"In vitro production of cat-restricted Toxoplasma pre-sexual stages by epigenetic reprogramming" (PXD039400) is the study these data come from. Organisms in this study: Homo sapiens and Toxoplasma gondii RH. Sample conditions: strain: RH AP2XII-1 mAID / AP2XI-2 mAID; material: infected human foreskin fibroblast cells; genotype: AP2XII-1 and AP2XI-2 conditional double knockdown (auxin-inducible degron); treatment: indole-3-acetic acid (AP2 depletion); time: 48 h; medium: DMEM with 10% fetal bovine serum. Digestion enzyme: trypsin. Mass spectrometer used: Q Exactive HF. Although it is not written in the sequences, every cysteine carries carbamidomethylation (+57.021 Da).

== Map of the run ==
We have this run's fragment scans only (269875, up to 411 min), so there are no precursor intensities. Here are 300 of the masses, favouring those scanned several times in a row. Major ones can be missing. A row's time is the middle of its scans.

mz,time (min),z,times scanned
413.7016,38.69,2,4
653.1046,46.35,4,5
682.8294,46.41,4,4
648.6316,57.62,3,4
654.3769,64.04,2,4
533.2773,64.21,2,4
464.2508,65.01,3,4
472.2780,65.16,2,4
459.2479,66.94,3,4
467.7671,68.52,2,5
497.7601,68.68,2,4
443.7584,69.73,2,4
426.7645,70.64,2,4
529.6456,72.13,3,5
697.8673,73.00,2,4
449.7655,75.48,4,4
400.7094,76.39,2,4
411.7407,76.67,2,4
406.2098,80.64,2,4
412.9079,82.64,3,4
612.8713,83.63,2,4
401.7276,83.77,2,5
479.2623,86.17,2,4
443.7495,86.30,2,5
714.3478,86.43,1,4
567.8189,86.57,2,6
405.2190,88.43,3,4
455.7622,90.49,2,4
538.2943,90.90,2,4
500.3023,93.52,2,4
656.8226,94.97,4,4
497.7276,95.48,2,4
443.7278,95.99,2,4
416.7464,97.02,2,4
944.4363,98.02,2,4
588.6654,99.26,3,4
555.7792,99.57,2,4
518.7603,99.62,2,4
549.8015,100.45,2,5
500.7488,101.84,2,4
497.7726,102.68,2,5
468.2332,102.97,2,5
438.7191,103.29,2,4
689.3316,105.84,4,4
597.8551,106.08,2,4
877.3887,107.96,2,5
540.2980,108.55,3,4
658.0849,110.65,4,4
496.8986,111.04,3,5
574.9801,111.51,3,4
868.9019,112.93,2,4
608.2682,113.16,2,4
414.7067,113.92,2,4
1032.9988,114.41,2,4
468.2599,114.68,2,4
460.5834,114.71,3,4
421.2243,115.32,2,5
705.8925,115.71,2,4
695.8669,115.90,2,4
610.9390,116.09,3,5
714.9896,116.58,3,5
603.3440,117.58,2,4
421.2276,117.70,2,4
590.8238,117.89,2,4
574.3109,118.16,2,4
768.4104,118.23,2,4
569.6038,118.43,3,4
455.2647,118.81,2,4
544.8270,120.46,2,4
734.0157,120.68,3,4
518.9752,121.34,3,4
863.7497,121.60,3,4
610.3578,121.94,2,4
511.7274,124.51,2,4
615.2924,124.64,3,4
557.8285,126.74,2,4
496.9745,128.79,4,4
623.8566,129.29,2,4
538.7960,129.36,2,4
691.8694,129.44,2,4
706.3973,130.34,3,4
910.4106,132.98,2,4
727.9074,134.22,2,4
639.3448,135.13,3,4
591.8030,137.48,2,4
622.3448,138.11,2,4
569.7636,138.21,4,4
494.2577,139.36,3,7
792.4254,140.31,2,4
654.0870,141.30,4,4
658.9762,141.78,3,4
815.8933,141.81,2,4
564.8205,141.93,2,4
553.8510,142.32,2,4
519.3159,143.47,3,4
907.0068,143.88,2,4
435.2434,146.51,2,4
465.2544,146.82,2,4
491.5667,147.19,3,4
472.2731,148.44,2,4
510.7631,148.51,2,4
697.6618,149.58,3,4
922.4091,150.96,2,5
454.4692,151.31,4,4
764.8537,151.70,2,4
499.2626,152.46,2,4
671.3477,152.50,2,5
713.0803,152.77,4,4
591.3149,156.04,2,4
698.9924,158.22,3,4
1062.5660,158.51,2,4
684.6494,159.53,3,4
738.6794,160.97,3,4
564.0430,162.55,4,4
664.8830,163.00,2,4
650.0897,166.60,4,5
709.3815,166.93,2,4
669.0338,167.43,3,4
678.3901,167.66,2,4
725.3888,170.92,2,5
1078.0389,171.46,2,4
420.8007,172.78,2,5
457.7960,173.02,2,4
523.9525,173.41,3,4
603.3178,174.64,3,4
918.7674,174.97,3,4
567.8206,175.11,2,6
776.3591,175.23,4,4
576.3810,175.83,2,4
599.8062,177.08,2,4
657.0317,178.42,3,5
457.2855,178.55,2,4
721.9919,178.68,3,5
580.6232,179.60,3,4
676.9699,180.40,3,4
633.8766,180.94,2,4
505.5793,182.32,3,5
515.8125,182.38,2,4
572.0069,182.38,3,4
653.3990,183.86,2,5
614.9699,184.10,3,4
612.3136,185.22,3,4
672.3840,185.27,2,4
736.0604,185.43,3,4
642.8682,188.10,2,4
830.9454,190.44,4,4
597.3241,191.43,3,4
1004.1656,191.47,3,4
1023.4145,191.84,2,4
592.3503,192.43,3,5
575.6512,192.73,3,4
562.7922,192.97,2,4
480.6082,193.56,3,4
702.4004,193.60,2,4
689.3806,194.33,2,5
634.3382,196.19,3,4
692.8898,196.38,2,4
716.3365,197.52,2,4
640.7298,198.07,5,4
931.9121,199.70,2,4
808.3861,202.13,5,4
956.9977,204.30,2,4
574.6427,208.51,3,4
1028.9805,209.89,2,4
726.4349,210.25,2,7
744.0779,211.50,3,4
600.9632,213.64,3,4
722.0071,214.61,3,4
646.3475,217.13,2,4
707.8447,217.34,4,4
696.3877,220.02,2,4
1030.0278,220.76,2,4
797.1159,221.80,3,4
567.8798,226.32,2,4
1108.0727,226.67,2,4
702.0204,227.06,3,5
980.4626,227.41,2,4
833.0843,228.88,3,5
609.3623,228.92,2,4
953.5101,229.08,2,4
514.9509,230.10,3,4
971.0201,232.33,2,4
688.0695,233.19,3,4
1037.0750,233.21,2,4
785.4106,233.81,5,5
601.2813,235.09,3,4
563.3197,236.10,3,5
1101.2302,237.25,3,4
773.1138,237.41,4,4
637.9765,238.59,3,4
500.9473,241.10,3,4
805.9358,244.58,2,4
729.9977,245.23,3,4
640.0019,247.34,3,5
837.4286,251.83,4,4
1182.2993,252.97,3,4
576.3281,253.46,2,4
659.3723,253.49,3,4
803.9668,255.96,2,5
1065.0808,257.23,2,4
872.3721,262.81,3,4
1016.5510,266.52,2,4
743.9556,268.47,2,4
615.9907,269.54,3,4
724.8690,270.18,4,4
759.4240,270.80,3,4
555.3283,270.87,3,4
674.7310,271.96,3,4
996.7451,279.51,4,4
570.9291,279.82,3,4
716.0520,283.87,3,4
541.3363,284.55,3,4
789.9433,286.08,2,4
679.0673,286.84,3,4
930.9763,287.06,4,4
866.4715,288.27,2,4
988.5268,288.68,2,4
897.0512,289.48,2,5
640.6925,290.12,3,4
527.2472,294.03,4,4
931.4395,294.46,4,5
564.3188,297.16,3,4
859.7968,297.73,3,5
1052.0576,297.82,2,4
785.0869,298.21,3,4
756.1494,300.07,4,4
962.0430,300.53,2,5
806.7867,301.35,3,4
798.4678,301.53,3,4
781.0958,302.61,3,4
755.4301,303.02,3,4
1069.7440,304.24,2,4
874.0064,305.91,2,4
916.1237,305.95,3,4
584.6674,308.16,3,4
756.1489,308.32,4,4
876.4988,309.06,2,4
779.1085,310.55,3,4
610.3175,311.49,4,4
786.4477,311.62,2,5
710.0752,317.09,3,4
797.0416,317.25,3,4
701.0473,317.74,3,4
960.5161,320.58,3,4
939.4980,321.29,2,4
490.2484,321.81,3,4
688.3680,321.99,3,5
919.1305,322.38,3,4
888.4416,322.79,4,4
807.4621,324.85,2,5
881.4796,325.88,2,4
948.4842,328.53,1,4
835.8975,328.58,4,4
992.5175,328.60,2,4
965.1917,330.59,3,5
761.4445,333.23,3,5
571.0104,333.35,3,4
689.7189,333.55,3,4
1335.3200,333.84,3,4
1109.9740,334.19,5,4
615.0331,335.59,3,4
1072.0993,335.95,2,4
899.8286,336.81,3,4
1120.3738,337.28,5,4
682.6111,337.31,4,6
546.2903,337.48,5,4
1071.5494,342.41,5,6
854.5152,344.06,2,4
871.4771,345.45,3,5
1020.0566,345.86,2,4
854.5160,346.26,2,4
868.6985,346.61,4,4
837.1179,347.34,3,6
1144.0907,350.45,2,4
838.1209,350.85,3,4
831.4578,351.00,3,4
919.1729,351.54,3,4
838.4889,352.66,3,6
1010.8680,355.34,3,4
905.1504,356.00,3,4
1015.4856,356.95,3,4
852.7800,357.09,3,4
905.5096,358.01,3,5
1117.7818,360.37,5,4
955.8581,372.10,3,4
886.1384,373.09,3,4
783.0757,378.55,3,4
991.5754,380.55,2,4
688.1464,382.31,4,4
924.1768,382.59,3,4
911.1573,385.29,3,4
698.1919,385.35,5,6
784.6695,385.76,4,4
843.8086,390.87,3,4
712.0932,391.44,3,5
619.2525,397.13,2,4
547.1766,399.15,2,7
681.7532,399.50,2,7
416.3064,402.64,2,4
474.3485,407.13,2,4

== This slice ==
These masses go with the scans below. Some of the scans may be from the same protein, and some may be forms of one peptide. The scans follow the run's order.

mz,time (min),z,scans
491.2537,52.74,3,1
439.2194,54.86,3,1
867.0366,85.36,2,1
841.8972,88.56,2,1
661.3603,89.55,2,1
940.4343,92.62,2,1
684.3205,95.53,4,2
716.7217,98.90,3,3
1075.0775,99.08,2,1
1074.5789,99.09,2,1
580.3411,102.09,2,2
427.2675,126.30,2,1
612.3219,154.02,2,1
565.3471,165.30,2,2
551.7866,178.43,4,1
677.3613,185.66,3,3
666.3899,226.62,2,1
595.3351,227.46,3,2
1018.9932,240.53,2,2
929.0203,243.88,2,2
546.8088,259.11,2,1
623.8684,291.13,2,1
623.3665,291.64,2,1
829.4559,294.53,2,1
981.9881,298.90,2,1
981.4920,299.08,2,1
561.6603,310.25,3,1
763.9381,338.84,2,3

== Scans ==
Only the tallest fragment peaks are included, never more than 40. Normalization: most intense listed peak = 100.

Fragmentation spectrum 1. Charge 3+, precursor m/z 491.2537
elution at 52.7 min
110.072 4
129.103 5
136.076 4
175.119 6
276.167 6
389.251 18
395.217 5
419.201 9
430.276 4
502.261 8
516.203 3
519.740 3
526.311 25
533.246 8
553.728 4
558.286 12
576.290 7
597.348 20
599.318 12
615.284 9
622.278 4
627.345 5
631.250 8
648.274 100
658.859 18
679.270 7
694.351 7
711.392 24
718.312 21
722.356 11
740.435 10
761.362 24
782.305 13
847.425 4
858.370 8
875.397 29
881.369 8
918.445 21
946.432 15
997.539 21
Candidate: RFDGGDLNAHTIR - very strong
Peak labels: 110.072 is immonium H, 175.119 is y1, 389.251 is y3, 419.201 is b3, 526.311 is y4, 533.246 is b5, 597.348 is y5, 631.250 is b6-17, 648.274 is b6, 711.392 is y6, 761.362 is b7, 858.370 is b8-17, 875.397 is b8, 918.445 is a9, 946.432 is b9

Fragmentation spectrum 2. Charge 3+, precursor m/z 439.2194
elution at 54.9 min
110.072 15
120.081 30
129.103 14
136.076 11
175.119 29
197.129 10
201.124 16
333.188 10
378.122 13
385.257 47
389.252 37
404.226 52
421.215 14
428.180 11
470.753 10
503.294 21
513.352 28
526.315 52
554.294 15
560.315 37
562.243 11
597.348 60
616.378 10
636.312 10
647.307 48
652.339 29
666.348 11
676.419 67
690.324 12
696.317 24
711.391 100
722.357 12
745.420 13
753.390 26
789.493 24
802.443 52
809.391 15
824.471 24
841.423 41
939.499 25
Compared with scan 1, the neutral mass is about 156.10 Da lighter. Recurring here: scan 1's y1, y3, y4, y5 and y6.
Candidate: FDGGDLNAHTIR - very strong
Peak labels: 110.072 is immonium H, 120.081 is immonium F, 175.119 is y1, 389.252 is y3, 404.226 is y7-17^2, 526.315 is y4, 597.348 is y5, 711.391 is y6, 824.471 is y7, 939.499 is y8

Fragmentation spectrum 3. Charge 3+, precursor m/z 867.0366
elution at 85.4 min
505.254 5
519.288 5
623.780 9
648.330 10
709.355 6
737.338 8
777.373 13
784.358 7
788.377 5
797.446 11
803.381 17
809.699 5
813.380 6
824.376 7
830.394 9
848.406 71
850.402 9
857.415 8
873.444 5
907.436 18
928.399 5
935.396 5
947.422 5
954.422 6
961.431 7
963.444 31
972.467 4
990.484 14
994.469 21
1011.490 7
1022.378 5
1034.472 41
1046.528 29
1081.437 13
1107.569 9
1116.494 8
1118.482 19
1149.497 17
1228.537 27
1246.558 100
Candidate: no confident match

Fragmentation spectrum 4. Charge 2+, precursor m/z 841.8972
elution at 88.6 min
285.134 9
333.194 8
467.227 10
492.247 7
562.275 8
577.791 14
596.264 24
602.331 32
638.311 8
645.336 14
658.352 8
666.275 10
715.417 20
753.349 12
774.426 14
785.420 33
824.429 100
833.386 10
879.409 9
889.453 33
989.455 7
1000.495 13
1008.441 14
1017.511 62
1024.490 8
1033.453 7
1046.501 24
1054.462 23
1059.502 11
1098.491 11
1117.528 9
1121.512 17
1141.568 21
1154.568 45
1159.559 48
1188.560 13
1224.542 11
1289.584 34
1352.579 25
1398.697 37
Candidate: CQ(-17.03)GSLHQDVICINR - very weak
Peak labels: 562.275 is y4, 577.791 is y9^2, 774.426 is y6, 889.453 is y7, 1017.511 is y8, 1154.568 is y9

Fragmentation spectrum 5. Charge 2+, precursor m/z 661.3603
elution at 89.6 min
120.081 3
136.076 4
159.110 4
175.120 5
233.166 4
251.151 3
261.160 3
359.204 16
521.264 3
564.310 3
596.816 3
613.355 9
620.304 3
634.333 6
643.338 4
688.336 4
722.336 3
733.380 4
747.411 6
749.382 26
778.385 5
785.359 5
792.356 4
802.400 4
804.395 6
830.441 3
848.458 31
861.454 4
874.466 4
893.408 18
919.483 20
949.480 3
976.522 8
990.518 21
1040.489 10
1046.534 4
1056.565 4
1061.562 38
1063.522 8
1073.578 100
Candidate: LFAAAVSSGELTR - very strong
Peak labels: 120.081 is immonium F, 175.120 is y1, 233.166 is a2, 261.160 is b2, 747.411 is b8, 749.382 is y7, 830.441 is y8-18, 848.458 is y8, 919.483 is y9, 990.518 is y10, 1046.534 is b11, 1061.562 is y11

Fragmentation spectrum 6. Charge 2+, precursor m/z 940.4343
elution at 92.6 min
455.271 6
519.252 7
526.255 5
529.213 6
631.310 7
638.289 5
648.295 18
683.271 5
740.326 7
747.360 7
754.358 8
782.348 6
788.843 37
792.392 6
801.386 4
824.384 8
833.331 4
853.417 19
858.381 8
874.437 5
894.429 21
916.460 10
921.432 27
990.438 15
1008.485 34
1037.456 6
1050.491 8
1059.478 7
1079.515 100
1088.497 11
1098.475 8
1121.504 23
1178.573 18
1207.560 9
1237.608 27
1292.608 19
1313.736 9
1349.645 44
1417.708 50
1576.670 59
Candidate: GIDDQGNVANFVESEQR isolated at M+2 - moderate; or GIDDQ(+0.98)GNVANFVESEQR isolated at M+1 - very weak
Peak labels (best match): 519.252 is y4, 638.289 is y11-17^2, 648.295 is y5, 683.271 is b7-17, 747.360 is y6, 894.429 is y7, 1008.485 is y8, 1079.515 is y9, 1178.573 is y10, 1292.608 is y11, 1349.645 is y12

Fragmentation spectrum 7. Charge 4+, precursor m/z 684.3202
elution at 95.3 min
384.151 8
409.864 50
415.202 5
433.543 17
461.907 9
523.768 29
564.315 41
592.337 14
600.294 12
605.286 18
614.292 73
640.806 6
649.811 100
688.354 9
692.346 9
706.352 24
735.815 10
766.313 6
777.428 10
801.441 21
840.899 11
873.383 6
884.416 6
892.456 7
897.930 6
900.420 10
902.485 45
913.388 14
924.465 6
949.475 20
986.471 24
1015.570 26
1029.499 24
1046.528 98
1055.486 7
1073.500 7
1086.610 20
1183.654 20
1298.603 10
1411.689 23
Candidate: unknown

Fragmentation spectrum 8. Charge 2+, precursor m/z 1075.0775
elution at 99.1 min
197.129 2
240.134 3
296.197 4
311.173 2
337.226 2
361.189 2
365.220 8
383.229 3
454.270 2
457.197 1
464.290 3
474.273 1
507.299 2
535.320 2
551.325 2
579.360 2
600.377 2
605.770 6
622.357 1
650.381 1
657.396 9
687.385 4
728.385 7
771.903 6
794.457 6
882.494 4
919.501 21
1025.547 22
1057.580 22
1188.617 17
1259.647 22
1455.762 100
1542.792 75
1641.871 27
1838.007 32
Candidate: AAPAPVVSPVAYGSSHGPSLVGK isolated at M+1 - very strong
Peak labels: 197.129 is internal-PV, 240.134 is b3, 296.197 is internal-PVV, 311.173 is b4, 365.220 is internal-PAPV, 383.229 is internal-PVVS, 454.270 is internal-PSLVG, 464.290 is internal-PAPVV, 507.299 is b6, 551.325 is internal-PAPVVS, 600.377 is y6, 657.396 is y7, 728.385 is y15^2, 771.903 is y16^2, 794.457 is y8, 919.501 is y19^2, 1025.547 is y11, 1188.617 is y12, 1259.647 is y13, 1455.762 is y15, 1542.792 is y16, 1641.871 is y17, 1838.007 is y19

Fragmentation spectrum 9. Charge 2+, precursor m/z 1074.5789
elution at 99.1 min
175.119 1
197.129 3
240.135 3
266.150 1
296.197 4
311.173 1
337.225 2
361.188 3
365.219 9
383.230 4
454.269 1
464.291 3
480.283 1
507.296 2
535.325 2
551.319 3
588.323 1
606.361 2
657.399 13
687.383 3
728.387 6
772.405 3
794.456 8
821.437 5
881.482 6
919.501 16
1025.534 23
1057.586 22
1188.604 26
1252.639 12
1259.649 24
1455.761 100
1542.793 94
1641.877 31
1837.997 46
Candidate: AAPAPVVSPVAYGSSHGPSLVGK - very strong
Peak labels: 197.129 is internal-PV, 240.135 is b3, 266.150 is internal-PAP, 296.197 is internal-PVV, 311.173 is b4, 365.219 is internal-PAPV, 383.230 is internal-PVVS, 454.269 is internal-PSLVG, 464.291 is internal-PAPVV, 480.283 is internal-PVVSP, 507.296 is b6, 551.319 is internal-PAPVVS, 606.361 is b7, 657.399 is y7, 728.387 is y15^2, 794.456 is y8, 821.437 is y17^2, 881.482 is y9, 919.501 is y19^2, 1025.534 is y11, 1188.604 is y12, 1259.649 is y13, 1455.761 is y15, 1542.793 is y16, 1641.877 is y17, 1837.997 is y19

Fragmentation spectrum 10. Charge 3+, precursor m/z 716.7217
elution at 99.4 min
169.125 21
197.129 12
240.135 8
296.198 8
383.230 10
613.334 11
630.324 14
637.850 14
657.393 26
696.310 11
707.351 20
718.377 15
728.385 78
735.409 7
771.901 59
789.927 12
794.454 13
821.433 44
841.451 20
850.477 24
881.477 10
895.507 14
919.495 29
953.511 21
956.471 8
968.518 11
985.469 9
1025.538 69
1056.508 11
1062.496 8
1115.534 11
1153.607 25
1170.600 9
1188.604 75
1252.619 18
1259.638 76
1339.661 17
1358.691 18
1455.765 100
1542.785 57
Same neutral mass as scan 9, at another charge and at about the same time. Recurring here: that scan's y11, y12, y13, y15, y15^2, y16, y17^2 and y19^2.
Candidate: AAPAPVVSPVAYGSSHGPSLVGK - very strong
Peak labels: 197.129 is internal-PV, 240.135 is b3, 296.198 is internal-PVV, 383.230 is internal-PVVS, 630.324 is y13^2, 657.393 is y7, 728.385 is y15^2, 771.901 is y16^2, 794.454 is y8, 821.433 is y17^2, 881.477 is y9, 919.495 is y19^2, 968.518 is y10, 1025.538 is y11, 1170.600 is y12-18, 1188.604 is y12, 1259.638 is y13, 1455.765 is y15, 1542.785 is y16

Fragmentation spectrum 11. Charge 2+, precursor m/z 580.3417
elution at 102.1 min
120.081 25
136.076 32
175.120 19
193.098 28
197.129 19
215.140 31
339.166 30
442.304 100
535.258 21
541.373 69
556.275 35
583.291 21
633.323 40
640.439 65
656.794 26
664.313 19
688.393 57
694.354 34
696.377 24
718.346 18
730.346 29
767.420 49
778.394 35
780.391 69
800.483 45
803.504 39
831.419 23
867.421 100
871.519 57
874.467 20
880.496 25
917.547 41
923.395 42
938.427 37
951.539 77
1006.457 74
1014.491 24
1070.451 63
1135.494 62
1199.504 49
Candidate: ELNYVVPVVK - very strong
Peak labels: 136.076 is immonium Y, 215.140 is a2, 339.166 is b3-18, 442.304 is y4, 541.373 is y5, 640.439 is y6, 803.504 is y7, 917.547 is y8

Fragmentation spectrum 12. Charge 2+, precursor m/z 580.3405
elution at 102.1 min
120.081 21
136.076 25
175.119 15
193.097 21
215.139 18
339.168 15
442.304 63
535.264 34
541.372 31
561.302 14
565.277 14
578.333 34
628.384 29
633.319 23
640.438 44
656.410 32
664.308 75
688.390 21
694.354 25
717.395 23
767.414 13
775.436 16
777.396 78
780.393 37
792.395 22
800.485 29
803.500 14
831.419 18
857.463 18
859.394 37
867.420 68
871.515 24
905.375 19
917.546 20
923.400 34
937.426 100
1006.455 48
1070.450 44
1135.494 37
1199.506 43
The same precursor as scan 11 and at about the same time. The peaks in common include that scan's y4, y5, y6, y7 and y8.
Candidate: ELNYVVPVVK - very strong
Peak labels: 136.076 is immonium Y, 215.139 is a2, 339.168 is b3-18, 442.304 is y4, 541.372 is y5, 640.438 is y6, 803.500 is y7, 917.546 is y8

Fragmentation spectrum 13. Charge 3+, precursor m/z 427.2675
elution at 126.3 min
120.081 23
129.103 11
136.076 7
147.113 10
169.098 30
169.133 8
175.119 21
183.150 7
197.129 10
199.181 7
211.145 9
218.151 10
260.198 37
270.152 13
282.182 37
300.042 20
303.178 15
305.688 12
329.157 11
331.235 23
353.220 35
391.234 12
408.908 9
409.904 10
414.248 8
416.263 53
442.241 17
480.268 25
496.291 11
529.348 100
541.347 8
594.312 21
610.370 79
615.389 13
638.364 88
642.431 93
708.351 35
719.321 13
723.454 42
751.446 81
Candidate: GDRLPVLLIQR - very strong
Peak labels: 169.133 is internal-PV-28, 175.119 is y1, 183.150 is internal-LP-28, 197.129 is internal-PV, 211.145 is internal-LP, 270.152 is b5^2, 303.178 is y2, 329.157 is b3, 414.248 is a4, 416.263 is y3, 442.241 is b4, 529.348 is y4, 610.370 is a6, 638.364 is b6, 642.431 is y5, 723.454 is a7, 751.446 is b7

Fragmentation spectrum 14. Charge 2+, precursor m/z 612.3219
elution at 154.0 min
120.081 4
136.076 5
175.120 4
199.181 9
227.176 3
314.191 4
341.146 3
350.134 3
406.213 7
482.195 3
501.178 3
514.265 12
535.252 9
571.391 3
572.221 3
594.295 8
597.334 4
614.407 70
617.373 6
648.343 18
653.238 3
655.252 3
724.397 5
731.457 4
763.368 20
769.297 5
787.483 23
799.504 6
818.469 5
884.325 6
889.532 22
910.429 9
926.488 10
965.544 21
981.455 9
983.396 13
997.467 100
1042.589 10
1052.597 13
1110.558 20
Candidate: ILSFDIECVK - very strong
Peak labels: 120.081 is immonium F, 199.181 is a2, 227.176 is b2, 350.134 is internal-SFD, 406.213 is y3, 535.252 is y4, 648.343 is y5, 763.368 is y6, 910.429 is y7, 997.467 is y8, 1110.558 is y9

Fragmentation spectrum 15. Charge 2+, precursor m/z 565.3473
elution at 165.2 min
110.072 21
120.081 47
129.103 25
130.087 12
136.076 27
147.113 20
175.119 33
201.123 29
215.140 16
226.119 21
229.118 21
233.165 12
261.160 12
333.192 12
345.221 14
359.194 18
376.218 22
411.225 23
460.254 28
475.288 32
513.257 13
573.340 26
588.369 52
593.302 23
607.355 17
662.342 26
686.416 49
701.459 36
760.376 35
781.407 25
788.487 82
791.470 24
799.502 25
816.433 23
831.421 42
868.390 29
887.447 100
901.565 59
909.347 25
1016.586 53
Candidate: IDLSLLVQTK - very strong
Peak labels: 129.103 is y1-18, 130.087 is y1-17, 147.113 is y1, 201.123 is a2, 229.118 is b2, 359.194 is y3-17, 376.218 is y3, 411.225 is b4-18, 475.288 is y4, 588.369 is y5, 701.459 is y6, 788.487 is y7, 901.565 is y8, 1016.586 is y9

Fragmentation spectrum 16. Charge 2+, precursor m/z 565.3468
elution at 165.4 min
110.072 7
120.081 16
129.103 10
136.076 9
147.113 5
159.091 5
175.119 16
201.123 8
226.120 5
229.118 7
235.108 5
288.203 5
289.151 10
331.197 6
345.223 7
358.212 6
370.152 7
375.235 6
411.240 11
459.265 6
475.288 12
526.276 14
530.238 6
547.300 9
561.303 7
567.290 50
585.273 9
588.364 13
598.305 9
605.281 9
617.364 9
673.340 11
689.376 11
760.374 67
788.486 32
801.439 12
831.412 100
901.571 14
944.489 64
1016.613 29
Same precursor as scan 15 and at about the same time. The peaks in common include that scan's b2, y1, y4, y7 and y8.
Candidate: IDLSLLVQTK - very strong
Peak labels: 129.103 is y1-18, 147.113 is y1, 201.123 is a2, 229.118 is b2, 358.212 is y3-18, 475.288 is y4, 788.486 is y7, 901.571 is y8

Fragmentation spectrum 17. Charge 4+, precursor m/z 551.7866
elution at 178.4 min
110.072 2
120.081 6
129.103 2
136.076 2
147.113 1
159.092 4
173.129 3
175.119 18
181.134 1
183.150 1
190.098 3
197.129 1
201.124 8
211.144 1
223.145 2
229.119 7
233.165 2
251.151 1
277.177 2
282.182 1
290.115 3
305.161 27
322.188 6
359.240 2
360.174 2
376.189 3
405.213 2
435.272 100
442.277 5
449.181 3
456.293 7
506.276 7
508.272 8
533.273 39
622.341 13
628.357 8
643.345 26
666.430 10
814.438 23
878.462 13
Candidate: unidentified

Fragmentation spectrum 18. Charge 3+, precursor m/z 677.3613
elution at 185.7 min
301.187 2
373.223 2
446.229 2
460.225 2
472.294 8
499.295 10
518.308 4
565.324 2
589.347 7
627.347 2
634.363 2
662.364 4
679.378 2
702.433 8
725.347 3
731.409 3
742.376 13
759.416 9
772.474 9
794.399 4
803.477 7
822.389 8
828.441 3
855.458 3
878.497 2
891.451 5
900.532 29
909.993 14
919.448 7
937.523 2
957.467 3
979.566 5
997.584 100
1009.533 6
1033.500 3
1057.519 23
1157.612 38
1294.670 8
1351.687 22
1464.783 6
Candidate: GGPPSGLLGHCPPTLAFVPR - very strong
Peak labels: 499.295 is y9^2, 518.308 is y4, 589.347 is y5, 627.347 is internal-PPTLAF, 679.378 is b8, 702.433 is y6, 803.477 is y7, 855.458 is b10-18, 900.532 is y8, 909.993 is y17^2, 979.566 is y9-18, 997.584 is y9, 1033.500 is b11, 1157.612 is y10, 1294.670 is y11, 1351.687 is y12, 1464.783 is y13

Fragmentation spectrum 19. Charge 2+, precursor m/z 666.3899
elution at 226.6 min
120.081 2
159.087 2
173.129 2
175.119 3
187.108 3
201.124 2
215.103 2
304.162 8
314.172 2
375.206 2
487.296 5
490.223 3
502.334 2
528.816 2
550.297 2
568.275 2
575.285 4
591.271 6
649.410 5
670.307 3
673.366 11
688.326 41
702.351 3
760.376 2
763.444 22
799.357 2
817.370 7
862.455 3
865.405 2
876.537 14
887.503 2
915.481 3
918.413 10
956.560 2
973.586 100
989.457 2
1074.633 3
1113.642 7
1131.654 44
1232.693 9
Candidate: VTGTPLNFLLTR - very strong
Peak labels: 120.081 is immonium F, 173.129 is a2, 175.119 is y1, 201.124 is b2, 375.206 is internal-LNF, 487.296 is y8^2, 502.334 is y4, 528.816 is y9-18^2, 649.410 is y5, 763.444 is y6, 876.537 is y7, 956.560 is y8-17, 973.586 is y8, 1074.633 is y9, 1113.642 is y10-18, 1131.654 is y10, 1232.693 is y11

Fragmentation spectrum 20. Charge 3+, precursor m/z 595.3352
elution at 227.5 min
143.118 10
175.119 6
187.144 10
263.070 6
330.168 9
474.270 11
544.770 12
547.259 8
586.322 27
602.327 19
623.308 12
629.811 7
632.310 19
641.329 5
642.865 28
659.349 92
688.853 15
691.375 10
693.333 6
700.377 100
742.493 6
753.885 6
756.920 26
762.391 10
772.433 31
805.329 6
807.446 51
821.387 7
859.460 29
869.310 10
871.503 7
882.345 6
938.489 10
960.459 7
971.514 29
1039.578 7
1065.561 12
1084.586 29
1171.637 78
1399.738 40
Candidate: VALTFETRHAALEAVR - weak
Peak labels: 143.118 is a2, 175.119 is y1, 474.270 is y4, 691.375 is y12-18^2, 700.377 is y12^2, 762.391 is b7, 807.446 is y14^2, 1399.738 is y12

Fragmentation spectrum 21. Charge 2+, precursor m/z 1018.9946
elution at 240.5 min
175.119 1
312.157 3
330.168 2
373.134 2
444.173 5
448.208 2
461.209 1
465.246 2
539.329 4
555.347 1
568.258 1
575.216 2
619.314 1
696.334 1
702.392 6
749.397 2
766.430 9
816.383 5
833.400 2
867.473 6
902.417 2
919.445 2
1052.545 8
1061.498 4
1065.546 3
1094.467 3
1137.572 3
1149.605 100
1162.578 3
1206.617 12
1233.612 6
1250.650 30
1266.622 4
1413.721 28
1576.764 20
Candidate: ESLMYYTPGQTPSLFFR - very strong
Peak labels: 175.119 is y1, 312.157 is b3-18, 330.168 is b3, 461.209 is b4, 749.397 is y6-17, 766.430 is y6, 867.473 is y7, 1052.545 is y9, 1149.605 is y10, 1233.612 is y11-17, 1250.650 is y11, 1413.721 is y12, 1576.764 is y13

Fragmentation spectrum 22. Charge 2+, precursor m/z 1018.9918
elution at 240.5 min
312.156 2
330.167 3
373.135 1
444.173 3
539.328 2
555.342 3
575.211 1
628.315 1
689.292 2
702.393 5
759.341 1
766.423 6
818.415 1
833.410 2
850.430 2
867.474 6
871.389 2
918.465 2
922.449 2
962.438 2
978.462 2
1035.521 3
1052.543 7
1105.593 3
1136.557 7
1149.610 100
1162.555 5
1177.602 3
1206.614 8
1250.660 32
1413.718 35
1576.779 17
Same precursor as scan 21 and at about the same time. Shared peaks include scan 21's b3, y6, y7, y9, y10, y11, y12 and y13.
Candidate: ESLMYYTPGQTPSLFFR - very strong
Peak labels: 312.156 is b3-18, 330.167 is b3, 766.423 is y6, 867.474 is y7, 1035.521 is y9-17, 1052.543 is y9, 1149.610 is y10, 1250.660 is y11, 1413.718 is y12, 1576.779 is y13

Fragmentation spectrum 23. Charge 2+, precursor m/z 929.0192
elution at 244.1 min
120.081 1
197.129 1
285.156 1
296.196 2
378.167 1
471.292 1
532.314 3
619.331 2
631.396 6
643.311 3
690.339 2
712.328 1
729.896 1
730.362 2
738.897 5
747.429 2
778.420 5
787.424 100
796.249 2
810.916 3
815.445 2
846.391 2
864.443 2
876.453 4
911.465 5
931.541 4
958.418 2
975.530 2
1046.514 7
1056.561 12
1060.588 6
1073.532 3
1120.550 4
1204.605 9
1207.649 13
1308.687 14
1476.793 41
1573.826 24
Candidate: VALPPATFESNVPFVLR - strong
Peak labels: 120.081 is immonium F, 197.129 is internal-VP, 378.167 is internal-TFE, 631.396 is y5, 643.311 is internal-PPATFE, 729.896 is y13-18^2, 738.897 is y13^2, 778.420 is y14-18^2, 787.424 is y14^2, 931.541 is y8, 1060.588 is y9, 1207.649 is y10, 1308.687 is y11, 1476.793 is y13, 1573.826 is y14

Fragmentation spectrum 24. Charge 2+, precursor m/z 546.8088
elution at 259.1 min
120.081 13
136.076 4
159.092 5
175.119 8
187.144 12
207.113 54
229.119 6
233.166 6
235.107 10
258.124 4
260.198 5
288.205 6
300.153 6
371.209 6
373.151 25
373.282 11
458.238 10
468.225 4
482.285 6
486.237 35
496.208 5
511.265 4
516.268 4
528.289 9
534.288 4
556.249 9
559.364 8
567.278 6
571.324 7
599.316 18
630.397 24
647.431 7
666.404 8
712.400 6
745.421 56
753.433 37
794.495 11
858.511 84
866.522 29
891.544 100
Candidate: SFLDAWLLK - very strong
Peak labels: 120.081 is immonium F, 159.092 is immonium W, 207.113 is a2, 229.119 is internal-LD, 235.107 is b2, 258.124 is internal-AW, 260.198 is y2, 371.209 is internal-AWL, 373.151 is internal-DAW, 373.282 is y3, 486.237 is internal-LDAW, 559.364 is y4, 630.397 is y5, 745.421 is y6, 858.511 is y7

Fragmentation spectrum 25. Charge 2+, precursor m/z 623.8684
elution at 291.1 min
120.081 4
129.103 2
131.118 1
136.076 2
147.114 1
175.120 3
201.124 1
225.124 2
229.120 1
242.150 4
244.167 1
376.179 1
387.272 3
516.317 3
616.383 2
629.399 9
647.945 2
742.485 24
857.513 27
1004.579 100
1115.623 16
Candidate: IQFDLLELVR isolated at M+1 - very strong
Peak labels: 120.081 is immonium F, 175.120 is y1, 201.124 is internal-DL-28, 225.124 is b2-17, 229.120 is internal-DL, 242.150 is b2, 387.272 is y3, 516.317 is y4, 629.399 is y5, 742.485 is y6, 857.513 is y7, 1004.579 is y8, 1115.623 is y9-17

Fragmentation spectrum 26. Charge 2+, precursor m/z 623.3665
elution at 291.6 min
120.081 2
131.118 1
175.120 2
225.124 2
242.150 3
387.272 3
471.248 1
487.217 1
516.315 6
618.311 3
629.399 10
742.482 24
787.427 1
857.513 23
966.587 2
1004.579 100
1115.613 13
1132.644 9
Candidate: IQFDLLELVR - very strong
Peak labels: 120.081 is immonium F, 175.120 is y1, 225.124 is b2-17, 242.150 is b2, 387.272 is y3, 471.248 is internal-DLLE, 487.217 is b4-17, 516.315 is y4, 629.399 is y5, 742.482 is y6, 857.513 is y7, 1004.579 is y8, 1115.613 is y9-17, 1132.644 is y9

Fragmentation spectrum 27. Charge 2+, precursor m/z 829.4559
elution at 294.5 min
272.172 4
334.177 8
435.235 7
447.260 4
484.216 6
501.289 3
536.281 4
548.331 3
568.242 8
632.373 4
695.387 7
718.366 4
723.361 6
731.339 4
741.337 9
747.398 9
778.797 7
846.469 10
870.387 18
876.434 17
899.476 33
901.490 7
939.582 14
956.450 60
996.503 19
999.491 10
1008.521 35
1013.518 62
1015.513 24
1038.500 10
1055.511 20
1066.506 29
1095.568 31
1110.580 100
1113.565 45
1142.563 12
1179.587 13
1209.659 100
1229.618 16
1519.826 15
Candidate: YGLIVTYVDLLSGSR isolated at M+2 - moderate
Peak labels: 334.177 is b3, 447.260 is b4, 632.373 is y6, 747.398 is y7, 846.469 is y8, 1110.580 is y10, 1209.659 is y11

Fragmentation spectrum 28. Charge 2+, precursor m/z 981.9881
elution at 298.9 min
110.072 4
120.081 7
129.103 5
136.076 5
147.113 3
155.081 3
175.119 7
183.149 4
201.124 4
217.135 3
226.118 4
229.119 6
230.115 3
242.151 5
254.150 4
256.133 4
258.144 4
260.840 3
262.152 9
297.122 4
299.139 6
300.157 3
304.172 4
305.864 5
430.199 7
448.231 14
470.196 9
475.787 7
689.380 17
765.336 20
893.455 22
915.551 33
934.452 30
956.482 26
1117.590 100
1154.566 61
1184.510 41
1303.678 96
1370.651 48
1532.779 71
Candidate: ATQETQWSDLLQLWSR isolated at M+1 - strong
Peak labels: 155.081 is b2-18, 175.119 is y1, 201.124 is internal-DL-28, 229.119 is internal-DL, 230.115 is internal-TQ, 242.151 is internal-LQ, 262.152 is y2, 430.199 is b4, 448.231 is y3, 689.380 is y5, 915.551 is y7, 1117.590 is y9, 1303.678 is y10, 1532.779 is y12

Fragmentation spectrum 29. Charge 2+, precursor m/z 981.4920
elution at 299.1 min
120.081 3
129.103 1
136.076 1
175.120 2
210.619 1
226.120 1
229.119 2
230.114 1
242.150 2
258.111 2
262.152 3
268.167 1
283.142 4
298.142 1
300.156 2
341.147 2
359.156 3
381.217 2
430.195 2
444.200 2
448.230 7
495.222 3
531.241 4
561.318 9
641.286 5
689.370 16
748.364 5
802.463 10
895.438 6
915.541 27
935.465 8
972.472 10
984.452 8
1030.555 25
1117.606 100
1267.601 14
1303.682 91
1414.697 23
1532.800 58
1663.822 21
Candidate: ATQETQWSDLLQLWSR - very strong
Peak labels: 175.120 is y1, 229.119 is internal-DL, 230.114 is internal-TQ, 242.150 is internal-LQ, 258.111 is internal-QE, 262.152 is y2, 283.142 is b3-18, 341.147 is internal-TQE-18, 359.156 is internal-TQE, 430.195 is b4, 448.230 is y3, 531.241 is b5, 561.318 is y4, 641.286 is b6-18, 689.370 is y5, 802.463 is y6, 895.438 is y14^2, 915.541 is y7, 972.472 is p-18^2, 1030.555 is y8, 1117.606 is y9, 1303.682 is y10, 1414.697 is y11-17, 1532.800 is y12

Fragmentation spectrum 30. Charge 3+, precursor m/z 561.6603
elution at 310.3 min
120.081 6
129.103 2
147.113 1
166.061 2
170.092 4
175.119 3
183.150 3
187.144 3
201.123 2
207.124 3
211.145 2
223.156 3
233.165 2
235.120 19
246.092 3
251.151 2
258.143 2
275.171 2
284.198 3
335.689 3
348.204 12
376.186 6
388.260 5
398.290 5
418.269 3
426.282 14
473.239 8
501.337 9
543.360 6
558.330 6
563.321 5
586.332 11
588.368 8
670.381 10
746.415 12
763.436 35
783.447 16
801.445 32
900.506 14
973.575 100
Candidate: RGVLPM(+15.99)IVEELIAAR - strong
Peak labels: 175.119 is y1, 335.689 is b6^2, 398.290 is a4, 426.282 is b4, 543.360 is y5, 746.415 is b14-17^2, 783.447 is b7, 801.445 is y7, 900.506 is y8

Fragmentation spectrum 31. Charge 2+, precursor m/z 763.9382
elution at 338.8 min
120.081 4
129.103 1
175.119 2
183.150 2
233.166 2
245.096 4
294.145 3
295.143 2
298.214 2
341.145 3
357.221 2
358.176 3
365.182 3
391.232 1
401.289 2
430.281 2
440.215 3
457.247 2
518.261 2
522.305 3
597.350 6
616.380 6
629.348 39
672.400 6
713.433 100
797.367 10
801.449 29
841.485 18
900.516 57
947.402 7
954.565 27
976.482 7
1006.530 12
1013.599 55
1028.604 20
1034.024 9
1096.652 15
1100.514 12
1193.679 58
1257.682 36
Against scan 30, the neutral mass is about 156.10 Da lighter. The peaks in common include that scan's y1, y7 and y8.
Candidate: GVLPM(+15.99)IVEELIAAR - very strong
Peak labels: 129.103 is a2, 175.119 is y1, 298.214 is internal-LIA, 430.281 is y4, 457.247 is internal-VLPM(+15.99), 597.350 is y11-64^2, 629.348 is y11^2, 672.400 is y6, 801.449 is y7, 900.516 is y8, 1013.599 is y9, 1257.682 is y11

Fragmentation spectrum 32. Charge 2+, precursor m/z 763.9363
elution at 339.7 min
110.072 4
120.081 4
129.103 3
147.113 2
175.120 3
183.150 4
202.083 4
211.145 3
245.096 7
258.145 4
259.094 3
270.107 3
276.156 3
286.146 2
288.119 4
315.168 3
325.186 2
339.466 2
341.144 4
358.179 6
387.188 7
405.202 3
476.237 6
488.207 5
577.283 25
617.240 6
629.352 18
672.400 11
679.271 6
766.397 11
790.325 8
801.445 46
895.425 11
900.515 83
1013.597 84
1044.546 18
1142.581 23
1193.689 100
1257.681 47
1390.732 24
Same precursor as scan 31. Recurring here: scan 31's y1, y6, y7, y8, y9, y11 and y11^2.
Candidate: GVLPM(+15.99)IVEELIAAR - strong
Peak labels: 129.103 is a2, 175.120 is y1, 183.150 is internal-LP-28, 211.145 is internal-LP, 245.096 is internal-PM(+15.99), 259.094 is internal-EE, 358.179 is internal-LPM(+15.99), 629.352 is y11^2, 672.400 is y6, 801.445 is y7, 900.515 is y8, 1013.597 is y9, 1193.689 is y11-64, 1257.681 is y11

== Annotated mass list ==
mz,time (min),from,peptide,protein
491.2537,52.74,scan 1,RFDGGDLNAHTIR,"RNA binding protein, putative (B9PZC9)"
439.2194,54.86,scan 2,FDGGDLNAHTIR,"RNA binding protein, putative (B9PZC9)"
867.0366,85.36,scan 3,unknown,-
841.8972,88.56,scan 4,CQ(-17.03)GSLHQDVICINR (only a guess),"DNA polymerase (B6KB43), if the peptide is right"
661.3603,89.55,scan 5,LFAAAVSSGELTR,phosphoinositide 5-phosphatase (B6KGC2)
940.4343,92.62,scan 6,GIDDQGNVANFVESEQR isolated at M+2 (uncertain),phosphoinositide 5-phosphatase (B6KGC2)
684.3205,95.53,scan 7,unknown,-
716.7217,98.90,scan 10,AAPAPVVSPVAYGSSHGPSLVGK,"RNA binding protein, putative (B9PZC9)"
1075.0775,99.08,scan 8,AAPAPVVSPVAYGSSHGPSLVGK isolated at M+1,"RNA binding protein, putative (B9PZC9)"
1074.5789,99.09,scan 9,AAPAPVVSPVAYGSSHGPSLVGK,"RNA binding protein, putative (B9PZC9)"
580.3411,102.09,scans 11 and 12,ELNYVVPVVK,DNA polymerase (B6KB43)
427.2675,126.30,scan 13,GDRLPVLLIQR,phosphoinositide 5-phosphatase (B6KGC2)
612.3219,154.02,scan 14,ILSFDIECVK,DNA polymerase (B6KB43)
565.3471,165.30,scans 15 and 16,IDLSLLVQTK,DNA polymerase (B6KB43)
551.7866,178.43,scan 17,unknown,-
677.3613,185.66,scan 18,GGPPSGLLGHCPPTLAFVPR,"RNA binding protein, putative (B9PZC9)"
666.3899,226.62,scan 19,VTGTPLNFLLTR,DNA polymerase (B6KB43)
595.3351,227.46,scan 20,VALTFETRHAALEAVR (only a guess),"RNA binding protein, putative (B9PZC9), if the peptide is right"
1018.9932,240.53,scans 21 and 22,ESLMYYTPGQTPSLFFR,DNA polymerase (B6KB43)
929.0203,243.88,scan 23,VALPPATFESNVPFVLR,DNA polymerase (B6KB43)
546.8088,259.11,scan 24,SFLDAWLLK,DNA polymerase (B6KB43)
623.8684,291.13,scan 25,IQFDLLELVR isolated at M+1,DNA polymerase (B6KB43)
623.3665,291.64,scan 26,IQFDLLELVR,DNA polymerase (B6KB43)
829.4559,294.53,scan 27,YGLIVTYVDLLSGSR isolated at M+2 (uncertain),"phosphoinositide 5-phosphatase (B6KGC2), if the peptide is right"
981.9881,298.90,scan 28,ATQETQWSDLLQLWSR isolated at M+1,DNA polymerase (B6KB43)
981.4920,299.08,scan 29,ATQETQWSDLLQLWSR,DNA polymerase (B6KB43)
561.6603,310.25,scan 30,RGVLPM(+15.99)IVEELIAAR,DNA polymerase (B6KB43)
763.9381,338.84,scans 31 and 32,GVLPM(+15.99)IVEELIAAR,DNA polymerase (B6KB43)

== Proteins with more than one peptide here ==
- Scans 1, 2, 8, 9, 10 and 18: 4 peptides of RNA binding protein, putative (BN1205_107270, B9PZC9, Toxoplasma gondii). These scans cover residues 230-249, 267-289 and 356-368 of its 372 residues. Scan 20 may belong here too.
- Scans 5, 6 and 13: 3 peptides of phosphoinositide 5-phosphatase (BN1205_036160, B6KGC2, Toxoplasma gondii). These scans cover residues 253-263, 288-300 and 1165-1181 of its 2708 residues. Scan 27 may belong here too.
- Scans 11, 12, 14, 15, 16, 19, 21, 22, 23, 24, 25, 26, 28, 29, 30, 31 and 32: 11 peptides of DNA polymerase (TGVEG_258030, B6KB43, Toxoplasma gondii). These scans cover residues 71-86, 236-244, 265-281, 370-386, 446-455, 621-630, 704-715, 731-740, 823-837 and 1046-1055 of its 1268 residues. Scan 4 may belong here too.